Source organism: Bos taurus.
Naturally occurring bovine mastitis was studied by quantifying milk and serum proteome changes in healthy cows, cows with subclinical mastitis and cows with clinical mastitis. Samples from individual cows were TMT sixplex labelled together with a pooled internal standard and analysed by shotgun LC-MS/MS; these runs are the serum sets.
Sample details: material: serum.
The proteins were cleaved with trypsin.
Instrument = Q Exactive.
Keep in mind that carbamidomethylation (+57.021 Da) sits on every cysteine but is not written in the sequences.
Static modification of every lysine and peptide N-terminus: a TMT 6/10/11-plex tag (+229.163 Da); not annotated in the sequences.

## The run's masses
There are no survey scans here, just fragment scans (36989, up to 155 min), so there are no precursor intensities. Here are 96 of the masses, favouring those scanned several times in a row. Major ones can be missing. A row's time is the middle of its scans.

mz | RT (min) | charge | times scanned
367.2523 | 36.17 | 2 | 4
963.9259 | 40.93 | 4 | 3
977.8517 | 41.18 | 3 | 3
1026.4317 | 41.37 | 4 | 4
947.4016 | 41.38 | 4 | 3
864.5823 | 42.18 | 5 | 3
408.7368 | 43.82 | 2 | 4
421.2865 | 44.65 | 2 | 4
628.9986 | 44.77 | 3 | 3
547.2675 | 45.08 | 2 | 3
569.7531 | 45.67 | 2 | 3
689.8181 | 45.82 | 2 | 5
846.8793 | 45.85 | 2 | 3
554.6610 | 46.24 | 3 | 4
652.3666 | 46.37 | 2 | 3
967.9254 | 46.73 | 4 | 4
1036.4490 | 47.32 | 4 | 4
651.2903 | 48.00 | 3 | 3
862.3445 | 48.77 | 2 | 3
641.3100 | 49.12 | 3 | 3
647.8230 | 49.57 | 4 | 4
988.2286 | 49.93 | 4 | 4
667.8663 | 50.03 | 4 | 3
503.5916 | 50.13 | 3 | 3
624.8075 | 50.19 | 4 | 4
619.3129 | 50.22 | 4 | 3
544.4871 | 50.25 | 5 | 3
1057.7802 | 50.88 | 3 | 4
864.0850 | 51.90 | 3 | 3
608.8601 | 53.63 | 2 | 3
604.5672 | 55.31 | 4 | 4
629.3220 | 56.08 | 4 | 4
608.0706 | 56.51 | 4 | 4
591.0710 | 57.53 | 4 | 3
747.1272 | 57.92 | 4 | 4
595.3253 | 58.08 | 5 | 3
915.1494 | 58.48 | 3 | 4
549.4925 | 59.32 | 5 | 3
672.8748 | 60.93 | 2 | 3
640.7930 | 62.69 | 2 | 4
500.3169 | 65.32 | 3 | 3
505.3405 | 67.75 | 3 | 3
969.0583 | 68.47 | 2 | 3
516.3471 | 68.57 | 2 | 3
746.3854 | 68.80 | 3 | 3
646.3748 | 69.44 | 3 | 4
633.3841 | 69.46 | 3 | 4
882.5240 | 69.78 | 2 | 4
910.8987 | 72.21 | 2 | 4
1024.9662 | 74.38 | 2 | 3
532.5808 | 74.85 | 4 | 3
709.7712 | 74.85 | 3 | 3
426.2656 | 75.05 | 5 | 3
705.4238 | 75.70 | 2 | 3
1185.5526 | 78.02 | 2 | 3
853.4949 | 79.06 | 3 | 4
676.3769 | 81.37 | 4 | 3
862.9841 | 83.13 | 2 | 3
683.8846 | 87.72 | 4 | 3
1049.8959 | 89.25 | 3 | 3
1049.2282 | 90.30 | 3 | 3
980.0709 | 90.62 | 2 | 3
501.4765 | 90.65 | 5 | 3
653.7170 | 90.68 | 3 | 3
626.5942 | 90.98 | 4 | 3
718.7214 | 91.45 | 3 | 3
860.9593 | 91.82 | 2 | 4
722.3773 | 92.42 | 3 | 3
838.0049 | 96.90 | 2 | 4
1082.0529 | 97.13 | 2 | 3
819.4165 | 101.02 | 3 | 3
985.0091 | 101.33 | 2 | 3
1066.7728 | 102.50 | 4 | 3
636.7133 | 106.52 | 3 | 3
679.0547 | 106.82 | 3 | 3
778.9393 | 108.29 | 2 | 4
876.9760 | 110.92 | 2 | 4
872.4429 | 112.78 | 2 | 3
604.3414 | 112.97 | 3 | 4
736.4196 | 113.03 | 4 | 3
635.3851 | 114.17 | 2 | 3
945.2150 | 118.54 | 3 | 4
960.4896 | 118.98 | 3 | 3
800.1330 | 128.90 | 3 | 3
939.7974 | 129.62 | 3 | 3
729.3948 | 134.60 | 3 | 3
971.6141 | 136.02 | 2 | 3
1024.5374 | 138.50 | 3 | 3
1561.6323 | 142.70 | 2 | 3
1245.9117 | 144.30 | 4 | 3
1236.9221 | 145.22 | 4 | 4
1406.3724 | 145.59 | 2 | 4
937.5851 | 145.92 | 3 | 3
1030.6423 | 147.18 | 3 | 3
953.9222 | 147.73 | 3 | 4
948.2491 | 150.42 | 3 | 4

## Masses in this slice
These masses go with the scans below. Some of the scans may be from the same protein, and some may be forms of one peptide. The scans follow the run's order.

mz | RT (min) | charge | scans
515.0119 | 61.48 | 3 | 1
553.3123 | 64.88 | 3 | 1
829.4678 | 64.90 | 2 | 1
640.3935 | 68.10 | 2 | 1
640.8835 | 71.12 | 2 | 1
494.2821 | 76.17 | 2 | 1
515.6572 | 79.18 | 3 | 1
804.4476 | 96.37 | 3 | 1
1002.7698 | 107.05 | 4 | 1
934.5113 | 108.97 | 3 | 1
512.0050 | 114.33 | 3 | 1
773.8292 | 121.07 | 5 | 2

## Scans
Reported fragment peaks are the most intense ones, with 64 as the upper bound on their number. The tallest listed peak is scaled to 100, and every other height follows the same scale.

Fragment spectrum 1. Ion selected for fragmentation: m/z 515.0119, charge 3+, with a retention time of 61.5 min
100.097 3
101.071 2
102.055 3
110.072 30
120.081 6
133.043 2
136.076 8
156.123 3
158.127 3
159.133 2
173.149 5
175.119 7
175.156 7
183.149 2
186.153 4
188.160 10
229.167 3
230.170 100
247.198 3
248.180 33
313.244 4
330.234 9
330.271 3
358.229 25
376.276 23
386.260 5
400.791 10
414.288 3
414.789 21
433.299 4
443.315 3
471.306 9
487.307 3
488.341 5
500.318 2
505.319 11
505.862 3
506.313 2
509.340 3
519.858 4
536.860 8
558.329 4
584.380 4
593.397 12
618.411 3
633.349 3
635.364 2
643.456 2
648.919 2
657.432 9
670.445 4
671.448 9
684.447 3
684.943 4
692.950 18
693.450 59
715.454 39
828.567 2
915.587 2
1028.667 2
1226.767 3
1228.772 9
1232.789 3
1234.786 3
Best match: QLKPLEK, probability 99%
Peak assignments: 376.276 (y1 +K), 505.319 (y2 +E), 715.454 (y4 +PL), 536.860 (y5^2+ +K), 593.397 (y6^2+ +L), 358.229 (b1 +Q), 828.567 (b3 +LK), 414.789 (b3^2+), 519.858 (b5^2+ +PL), 584.380 (b6^2+ +E), 487.307 (y2-18), 330.234 (a1), 443.315 (a2), 509.340 (precursor-17^3+), 101.071 (imm(Q)), 102.055 (imm(E)), 230.170 (intact tag)

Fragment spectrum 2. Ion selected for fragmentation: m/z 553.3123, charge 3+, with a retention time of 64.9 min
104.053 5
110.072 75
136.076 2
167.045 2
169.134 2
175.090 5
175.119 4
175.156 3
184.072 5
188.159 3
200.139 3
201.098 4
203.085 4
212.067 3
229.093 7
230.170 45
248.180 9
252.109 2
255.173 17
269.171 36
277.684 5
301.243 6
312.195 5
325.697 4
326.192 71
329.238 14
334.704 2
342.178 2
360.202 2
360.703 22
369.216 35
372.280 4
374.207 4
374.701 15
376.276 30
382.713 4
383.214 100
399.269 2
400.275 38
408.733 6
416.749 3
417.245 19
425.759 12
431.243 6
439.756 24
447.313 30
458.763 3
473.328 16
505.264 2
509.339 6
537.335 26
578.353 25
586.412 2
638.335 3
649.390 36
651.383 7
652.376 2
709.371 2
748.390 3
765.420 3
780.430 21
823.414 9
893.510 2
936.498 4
Best match: VAHNNLMAMAK, probability 99%
Peak assignments: 376.276 (y1 +K), 447.313 (y2 +A), 578.353 (y3 +M), 649.390 (y4 +A), 780.430 (y5 +M), 893.510 (y6 +L), 329.238 (b1 +V), 400.275 (b2 +A), 537.335 (b3 +H), 269.171 (b3^2+), 651.383 (b4 +N), 326.192 (b4^2+), 765.420 (b5 +N), 383.214 (b5^2+), 439.756 (b6^2+ +L), 748.390 (b5-17), 374.207 (b5-18^2+), 374.701 (b5-17^2+), 431.243 (b6-17^2+), 301.243 (a1), 372.280 (a2), 509.339 (a3), 175.090 (int(MA-28)), 201.098 (int(NN-28)), 203.085 (int(MA)), 229.093 (int(NN)), 252.109 (int(HN)), 342.178 (int(NNL)), 104.053 (imm(M)), 110.072 (imm(H)), 230.170 (intact tag)

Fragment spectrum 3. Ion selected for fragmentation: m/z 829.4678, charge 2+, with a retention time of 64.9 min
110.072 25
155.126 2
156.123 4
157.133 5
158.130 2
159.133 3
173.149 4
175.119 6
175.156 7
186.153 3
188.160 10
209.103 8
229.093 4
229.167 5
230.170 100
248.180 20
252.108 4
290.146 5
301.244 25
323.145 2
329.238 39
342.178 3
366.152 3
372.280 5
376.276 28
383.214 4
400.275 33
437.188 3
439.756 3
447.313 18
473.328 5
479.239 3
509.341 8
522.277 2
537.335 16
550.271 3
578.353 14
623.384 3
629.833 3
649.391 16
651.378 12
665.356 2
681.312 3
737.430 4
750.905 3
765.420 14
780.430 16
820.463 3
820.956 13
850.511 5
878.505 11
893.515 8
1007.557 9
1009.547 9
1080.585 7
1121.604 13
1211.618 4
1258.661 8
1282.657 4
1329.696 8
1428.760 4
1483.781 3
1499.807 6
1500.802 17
The same neutral mass as scan 2, at another charge and at about the same time. The peaks in common include that scan's b5^2+, b6^2+, y1, y2, y3, y4, y5 and y6.
Best match: VAHNNLMAMAK, probability 99%
Peak assignments: 376.276 (y1 +K), 447.313 (y2 +A), 578.353 (y3 +M), 649.391 (y4 +A), 780.430 (y5 +M), 893.515 (y6 +L), 1007.557 (y7 +N), 1121.604 (y8 +N), 1258.661 (y9 +H), 629.833 (y9^2+), 1329.696 (y10 +A), 665.356 (y10^2+), 329.238 (b1 +V), 400.275 (b2 +A), 537.335 (b3 +H), 651.378 (b4 +N), 765.420 (b5 +N), 383.214 (b5^2+), 878.505 (b6 +L), 439.756 (b6^2+), 1009.547 (b7 +M), 1080.585 (b8 +A), 1211.618 (b9 +M), 1282.657 (b10 +A), 301.244 (a1), 372.280 (a2), 509.341 (a3), 623.384 (a4), 737.430 (a5), 850.511 (a6), 820.463 (precursor-18^2+), 820.956 (precursor-17^2+), 209.103 (int(AH)), 229.093 (int(NN)), 252.108 (int(HN)), 323.145 (int(AHN)), 342.178 (int(NNL)), 366.152 (int(HNN)), 437.188 (int(AHNN)), 479.239 (int(HNNL)), 110.072 (imm(H)), 230.170 (intact tag)

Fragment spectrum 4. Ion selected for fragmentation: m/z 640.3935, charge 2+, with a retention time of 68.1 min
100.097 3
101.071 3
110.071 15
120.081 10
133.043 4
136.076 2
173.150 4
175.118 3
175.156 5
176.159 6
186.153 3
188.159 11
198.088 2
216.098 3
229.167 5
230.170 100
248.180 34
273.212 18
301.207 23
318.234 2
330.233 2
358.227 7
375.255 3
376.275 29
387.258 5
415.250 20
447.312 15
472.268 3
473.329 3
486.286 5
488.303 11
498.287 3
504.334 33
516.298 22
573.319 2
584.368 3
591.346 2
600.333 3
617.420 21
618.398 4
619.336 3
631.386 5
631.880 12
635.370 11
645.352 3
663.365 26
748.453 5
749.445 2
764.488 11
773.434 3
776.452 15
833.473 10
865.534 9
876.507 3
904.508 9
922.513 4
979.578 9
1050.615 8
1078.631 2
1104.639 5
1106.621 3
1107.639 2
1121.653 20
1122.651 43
Best match: ANTFLGAK, probability 99%
Peak assignments: 376.275 (y1 +K), 447.312 (y2 +A), 504.334 (y3 +G), 617.420 (y4 +L), 764.488 (y5 +F), 865.534 (y6 +T), 979.578 (y7 +N), 301.207 (b1 +A), 415.250 (b2 +N), 516.298 (b3 +T), 663.365 (b4 +F), 776.452 (b5 +L), 833.473 (b6 +G), 904.508 (b7 +A), 498.287 (b3-18), 645.352 (b4-18), 273.212 (a1), 387.258 (a2), 488.303 (a3), 635.370 (a4), 748.453 (a5), 631.386 (precursor-18^2+), 631.880 (precursor-17^2+), 198.088 (int(NT-18)), 216.098 (int(NT)), 120.081 (imm(F)), 230.170 (intact tag)
Probably co-isolated: GQGTLSVVTVYHAK/3 at m/z 640.04, with 472.268 (b3), 573.319 (b4), 584.368 (y3), 773.434 (b6)

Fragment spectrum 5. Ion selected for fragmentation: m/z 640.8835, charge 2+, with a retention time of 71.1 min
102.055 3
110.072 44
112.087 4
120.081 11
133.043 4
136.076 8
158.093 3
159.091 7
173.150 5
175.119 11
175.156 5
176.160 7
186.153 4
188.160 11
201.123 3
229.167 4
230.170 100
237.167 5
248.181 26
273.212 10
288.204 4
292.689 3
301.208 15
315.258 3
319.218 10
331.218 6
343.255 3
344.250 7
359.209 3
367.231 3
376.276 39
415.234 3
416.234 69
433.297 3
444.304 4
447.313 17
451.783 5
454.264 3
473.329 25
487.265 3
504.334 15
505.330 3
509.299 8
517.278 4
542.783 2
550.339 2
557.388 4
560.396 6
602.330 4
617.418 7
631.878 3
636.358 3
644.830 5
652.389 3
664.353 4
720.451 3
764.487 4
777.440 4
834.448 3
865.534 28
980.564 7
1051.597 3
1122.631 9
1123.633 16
Against scan 4, the neutral mass is about 0.98 Da heavier. The peaks in common include that scan's b1, y1, y2, y3, y4, y5 and y6. Shifted by that mass: scan 4's b2 to 416.234, b3 to 517.278, b4 to 664.353, b5 to 777.440, b6 to 834.448.
Best match: AN[Deamidated]TFLGAK, probability 99%
Peak assignments: 376.276 (y1 +K), 447.313 (y2 +A), 504.334 (y3 +G), 617.418 (y4 +L), 764.487 (y5 +F), 865.534 (y6 +T), 980.564 (y7 +N[Deamidated]), 301.208 (b1 +A), 416.234 (b2 +N[Deamidated]), 517.278 (b3 +T), 664.353 (b4 +F), 777.440 (b5 +L), 834.448 (b6 +G), 273.212 (a1), 636.358 (a4), 631.878 (precursor-18^2+), 120.081 (imm(F)), 230.170 (intact tag)

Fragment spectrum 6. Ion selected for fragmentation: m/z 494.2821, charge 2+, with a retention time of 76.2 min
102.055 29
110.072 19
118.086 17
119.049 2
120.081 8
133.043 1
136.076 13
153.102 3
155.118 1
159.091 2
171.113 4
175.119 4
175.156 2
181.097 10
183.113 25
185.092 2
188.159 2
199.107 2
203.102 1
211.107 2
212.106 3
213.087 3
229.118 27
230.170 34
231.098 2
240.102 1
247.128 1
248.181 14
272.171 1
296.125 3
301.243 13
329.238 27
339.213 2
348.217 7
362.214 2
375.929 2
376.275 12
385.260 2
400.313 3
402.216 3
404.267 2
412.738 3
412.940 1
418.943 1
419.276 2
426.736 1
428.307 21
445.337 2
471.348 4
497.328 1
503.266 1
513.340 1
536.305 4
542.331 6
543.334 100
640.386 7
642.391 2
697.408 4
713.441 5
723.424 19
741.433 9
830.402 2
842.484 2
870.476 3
Best match: VVDPTEV, probability 99%
Peak assignments: 118.086 (y1 +V), 247.128 (y2 +E), 329.238 (b1 +V), 428.307 (b2 +V), 543.334 (b3 +D), 640.386 (b4 +P), 741.433 (b5 +T), 870.476 (b6 +E), 229.118 (y2-18), 723.424 (b5-18), 301.243 (a1), 400.313 (a2), 713.441 (a5), 842.484 (a6), 171.113 (int(PT-28)), 181.097 (int(PT-18)), 185.092 (int(DP-28)), 199.107 (int(PT)), 203.102 (int(TE-28)), 213.087 (int(DP)), 231.098 (int(TE)), 102.055 (imm(E)), 230.170 (intact tag)

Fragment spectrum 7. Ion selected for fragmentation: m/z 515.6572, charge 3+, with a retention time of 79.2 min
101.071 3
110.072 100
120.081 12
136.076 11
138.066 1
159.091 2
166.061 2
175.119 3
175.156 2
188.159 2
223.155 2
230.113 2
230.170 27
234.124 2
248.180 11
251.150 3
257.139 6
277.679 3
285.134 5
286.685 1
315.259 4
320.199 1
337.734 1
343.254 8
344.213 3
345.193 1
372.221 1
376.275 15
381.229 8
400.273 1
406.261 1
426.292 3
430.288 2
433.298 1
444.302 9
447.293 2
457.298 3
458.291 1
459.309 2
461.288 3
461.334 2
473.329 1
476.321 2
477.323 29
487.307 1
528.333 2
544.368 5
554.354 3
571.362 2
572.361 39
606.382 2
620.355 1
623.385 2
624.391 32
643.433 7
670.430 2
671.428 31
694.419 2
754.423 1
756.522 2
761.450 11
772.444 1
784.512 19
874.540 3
Best match: ITQVLHFTK, probability 99%
Peak assignments: 376.275 (y1 +K), 477.323 (y2 +T), 624.391 (y3 +F), 761.450 (y4 +H), 381.229 (y4^2+), 874.540 (y5 +L), 487.307 (y6^2+ +V), 343.254 (b1 +I), 444.302 (b2 +T), 572.361 (b3 +Q), 671.428 (b4 +V), 784.512 (b5 +L), 461.288 (b6^2+ +H), 459.309 (y2-18), 606.382 (y3-18), 372.221 (y4-18^2+), 426.292 (b2-18), 554.354 (b3-18), 315.259 (a1), 544.368 (a3), 643.433 (a4), 756.522 (a5), 223.155 (int(LH-28)), 230.113 (int(TQ)), 251.150 (int(LH)), 257.139 (int(HF-28)), 285.134 (int(HF)), 101.071 (imm(Q)), 110.072 (imm(H)), 120.081 (imm(F)), 230.170 (intact tag)

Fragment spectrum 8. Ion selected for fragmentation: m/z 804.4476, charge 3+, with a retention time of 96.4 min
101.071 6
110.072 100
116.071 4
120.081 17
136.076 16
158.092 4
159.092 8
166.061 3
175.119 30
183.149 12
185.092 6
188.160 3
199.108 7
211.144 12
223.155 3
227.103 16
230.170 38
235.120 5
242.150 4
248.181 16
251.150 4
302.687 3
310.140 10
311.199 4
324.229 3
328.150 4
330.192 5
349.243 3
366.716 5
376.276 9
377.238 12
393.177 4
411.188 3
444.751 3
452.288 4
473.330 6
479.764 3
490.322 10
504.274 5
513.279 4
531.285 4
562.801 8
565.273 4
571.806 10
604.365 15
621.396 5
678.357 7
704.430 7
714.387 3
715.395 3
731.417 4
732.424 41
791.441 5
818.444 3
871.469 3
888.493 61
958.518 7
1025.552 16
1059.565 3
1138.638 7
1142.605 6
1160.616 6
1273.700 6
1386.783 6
Best match: FLNQPETTLLHPIIQFDR, probability 99%
Peak assignments: 175.119 (y1 +R), 565.273 (y4 +QFD), 678.357 (y5 +I), 791.441 (y6 +I), 888.493 (y7 +P), 444.751 (y7^2+), 1025.552 (y8 +H), 513.279 (y8^2+), 1138.638 (y9 +L), 377.238 (b1 +F), 490.322 (b2 +L), 604.365 (b3 +N), 732.424 (b4 +Q), 958.518 (b6 +PE), 1059.565 (b7 +T), 1160.616 (b8 +T), 1273.700 (b9 +L), 1386.783 (b10 +L), 158.092 (y1-17), 871.469 (y7-17), 504.274 (y8-18^2+), 715.395 (b4-17), 1142.605 (b8-18), 349.243 (a1), 704.430 (a4), 183.149 (int(PI-28)), 199.108 (int(PE-28)), 211.144 (int(PI)), 223.155 (int(LH-28)), 227.103 (int(PE)), 235.120 (int(HP)), 242.150 (int(IQ)), 251.150 (int(LH)), 310.140 (int(PET-18)), 324.229 (int(PII)), 328.150 (int(PET)), 452.288 (int(PIIQ)), 714.387 (int(PIIQFD)), 101.071 (imm(Q)), 110.072 (imm(H)), 120.081 (imm(F)), 230.170 (intact tag)

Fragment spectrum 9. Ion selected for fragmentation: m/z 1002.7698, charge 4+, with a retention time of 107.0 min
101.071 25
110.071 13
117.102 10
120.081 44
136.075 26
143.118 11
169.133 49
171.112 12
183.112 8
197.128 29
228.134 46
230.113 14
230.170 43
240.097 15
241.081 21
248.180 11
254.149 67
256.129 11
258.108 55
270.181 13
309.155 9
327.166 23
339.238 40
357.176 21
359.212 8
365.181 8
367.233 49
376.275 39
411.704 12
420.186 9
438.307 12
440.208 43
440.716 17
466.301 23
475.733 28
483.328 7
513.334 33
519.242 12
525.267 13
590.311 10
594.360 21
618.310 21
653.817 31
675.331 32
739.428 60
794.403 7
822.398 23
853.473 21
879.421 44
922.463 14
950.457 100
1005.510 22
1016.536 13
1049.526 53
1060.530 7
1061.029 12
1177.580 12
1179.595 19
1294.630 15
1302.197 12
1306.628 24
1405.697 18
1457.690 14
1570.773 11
Best match: ECVGFGAVQEVPVGLVQPASAILYDYYNPEHK, probability 99%
Peak assignments: 376.275 (y1 +K), 513.334 (y2 +H), 739.428 (y4 +PE), 853.473 (y5 +N), 1016.536 (y6 +Y), 1179.595 (y7 +Y), 1294.630 (y8 +D), 1457.690 (y9 +Y), 1570.773 (y10 +L), 1005.510 (y15^2+), 1302.197 (y21^2+), 359.212 (b1 +E), 519.242 (b2 +C), 618.310 (b3 +V), 675.331 (b4 +G), 822.398 (b5 +F), 879.421 (b6 +G), 950.457 (b7 +A), 1049.526 (b8 +V), 1177.580 (b9 +Q), 1306.628 (b10 +E), 1405.697 (b11 +V), 1060.530 (y16-18^2+), 1061.029 (y16-17^2+), 794.403 (a5), 922.463 (a7), 143.118 (int(AV-28)), 169.133 (int(VP-28)), 171.112 (int(AV)), 197.128 (int(VP)), 228.134 (int(VQ)), 230.113 (int(ASA)), 240.097 (int(QE-18)), 254.149 (int(PVG)), 256.129 (int(PAS)), 258.108 (int(QE)), 270.181 (int(VGL)), 327.166 (int(PASA)), 357.176 (int(VQE)), 367.233 (int(PVGL)), 466.301 (int(PVGLV)), 594.360 (int(PVGLVQ)), 101.071 (imm(Q)), 110.071 (imm(H)), 120.081 (imm(F)), 136.075 (imm(Y)), 230.170 (intact tag)

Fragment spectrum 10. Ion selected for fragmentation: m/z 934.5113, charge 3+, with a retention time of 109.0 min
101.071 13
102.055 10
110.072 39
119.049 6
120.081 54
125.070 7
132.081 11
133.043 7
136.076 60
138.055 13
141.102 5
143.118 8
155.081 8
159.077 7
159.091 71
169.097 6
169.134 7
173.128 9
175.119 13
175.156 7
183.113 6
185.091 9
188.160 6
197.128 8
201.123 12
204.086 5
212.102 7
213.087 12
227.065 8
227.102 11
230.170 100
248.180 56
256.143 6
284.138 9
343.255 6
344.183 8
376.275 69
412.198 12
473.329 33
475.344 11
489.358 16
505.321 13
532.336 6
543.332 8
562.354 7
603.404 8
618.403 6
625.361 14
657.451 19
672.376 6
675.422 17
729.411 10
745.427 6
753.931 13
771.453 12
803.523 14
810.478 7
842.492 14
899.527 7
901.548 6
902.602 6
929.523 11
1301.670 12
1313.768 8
Best match: IVGGTNASWGEWPWQVSLQVK selected as M+1, probability 99%
Peak assignments: 376.275 (y1 +K), 475.344 (y2 +V), 603.404 (y3 +Q), 803.523 (y5 +SL), 902.602 (y6 +V), 1313.768 (y9 +PWQ), 343.255 (b1 +I), 771.453 (b6), 842.492 (b7 +A), 929.523 (b8 +S), 1301.670 (b11 +WGE), 412.198 (int(PWQ)), 101.071 (imm(Q)), 102.055 (imm(E)), 159.091 (imm(W)), 230.170 (intact tag)

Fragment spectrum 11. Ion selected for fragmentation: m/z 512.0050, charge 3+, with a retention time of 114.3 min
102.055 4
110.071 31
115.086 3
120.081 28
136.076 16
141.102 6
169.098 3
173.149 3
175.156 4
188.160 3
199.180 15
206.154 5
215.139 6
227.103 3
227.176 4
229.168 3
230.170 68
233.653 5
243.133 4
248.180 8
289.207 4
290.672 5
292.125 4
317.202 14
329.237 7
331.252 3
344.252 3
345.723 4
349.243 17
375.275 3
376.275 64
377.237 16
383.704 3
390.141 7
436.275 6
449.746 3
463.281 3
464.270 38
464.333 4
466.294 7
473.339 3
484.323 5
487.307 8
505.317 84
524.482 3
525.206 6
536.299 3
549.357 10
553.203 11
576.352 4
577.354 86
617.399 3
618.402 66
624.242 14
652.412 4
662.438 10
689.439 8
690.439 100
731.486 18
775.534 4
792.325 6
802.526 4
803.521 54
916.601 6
Best match: SFLLLILEK, probability 99%
Peak assignments: 376.275 (y1 +K), 505.317 (y2 +E), 618.402 (y3 +L), 731.486 (y4 +I), 317.202 (b1 +S), 464.270 (b2 +F), 577.354 (b3 +L), 690.439 (b4 +L), 803.521 (b5 +L), 916.601 (b6 +I), 487.307 (y2-18), 289.207 (a1), 436.275 (a2), 549.357 (a3), 662.438 (a4), 199.180 (int(LL-28)), 215.139 (int(LE-28)), 227.176 (int(LL)), 243.133 (int(LE)), 102.055 (imm(E)), 120.081 (imm(F)), 230.170 (intact tag)

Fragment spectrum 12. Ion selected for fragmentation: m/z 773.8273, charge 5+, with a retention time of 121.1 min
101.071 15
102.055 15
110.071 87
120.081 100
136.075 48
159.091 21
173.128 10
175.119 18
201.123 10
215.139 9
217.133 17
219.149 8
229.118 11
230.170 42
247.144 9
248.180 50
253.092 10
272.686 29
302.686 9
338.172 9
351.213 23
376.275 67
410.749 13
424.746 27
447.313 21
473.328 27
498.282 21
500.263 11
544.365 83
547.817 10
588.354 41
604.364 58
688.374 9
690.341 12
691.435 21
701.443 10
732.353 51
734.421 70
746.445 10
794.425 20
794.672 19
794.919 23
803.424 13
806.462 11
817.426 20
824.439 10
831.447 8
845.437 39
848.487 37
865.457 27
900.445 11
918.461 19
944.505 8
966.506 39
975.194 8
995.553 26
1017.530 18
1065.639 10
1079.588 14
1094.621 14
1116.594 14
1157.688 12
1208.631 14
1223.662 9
Best match: EMQGGLVGSDETVALTAFVVIALH[Oxidation]HGLAVLPDK selected as M+3, probability 15%; else EMQGGLVGSDETVALTAFVVIALHH[Oxidation]GLAVLPDK selected as M+3, probability 15%
The fragments leave the site open.
Peak assignments under the best match: 376.275 (y1 +K), 588.354 (y3 +PD), 701.443 (y4 +L), 732.353 (b5), 845.437 (b6 +L), 944.505 (b7 +V), 101.071 (imm(Q)), 102.055 (imm(E)), 110.071 (imm(H)), 120.081 (imm(F)), 230.170 (intact tag)

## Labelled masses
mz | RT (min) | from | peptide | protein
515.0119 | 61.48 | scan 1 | QLKPLEK | SERPINA7
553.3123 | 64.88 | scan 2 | VAHNNLMAMAK | C4
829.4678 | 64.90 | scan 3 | VAHNNLMAMAK | C4
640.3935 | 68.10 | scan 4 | ANTFLGAK | C4
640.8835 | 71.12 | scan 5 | AN[Deamidated]TFLGAK | C4
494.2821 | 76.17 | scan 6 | VVDPTEV | a variant or close relative of SERPINA7
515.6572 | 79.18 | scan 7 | ITQVLHFTK | C4
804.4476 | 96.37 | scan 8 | FLNQPETTLLHPIIQFDR | SERPINA7
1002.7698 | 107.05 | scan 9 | ECVGFGAVQEVPVGLVQPASAILYDYYNPEHK | C4
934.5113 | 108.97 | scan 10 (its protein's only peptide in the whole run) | IVGGTNASWGEWPWQVSLQVK selected as M+1 | KLKB1 (rests on one peptide)
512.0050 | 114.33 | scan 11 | SFLLLILEK | SERPINA7
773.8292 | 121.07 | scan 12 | EMQGGLVGSDETVALTAFVVIALH[Oxidation]HGLAVLPDK selected as M+3 (only a guess) | C4, if the peptide is right

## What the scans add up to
- Scans 1, 6, 8 and 11: 4 peptides of Thyroxine-binding globulin (SERPINA7, Q9TT36) or of its close relatives.
- Scans 2, 3, 4, 5, 7 and 9: 4 peptides of Complement C4 (C4, P01030). These scans cover residues 1172-1179, 1209-1219, 1531-1562 and 1644-1652 of its 1741 residues. Scan 12 may belong here too.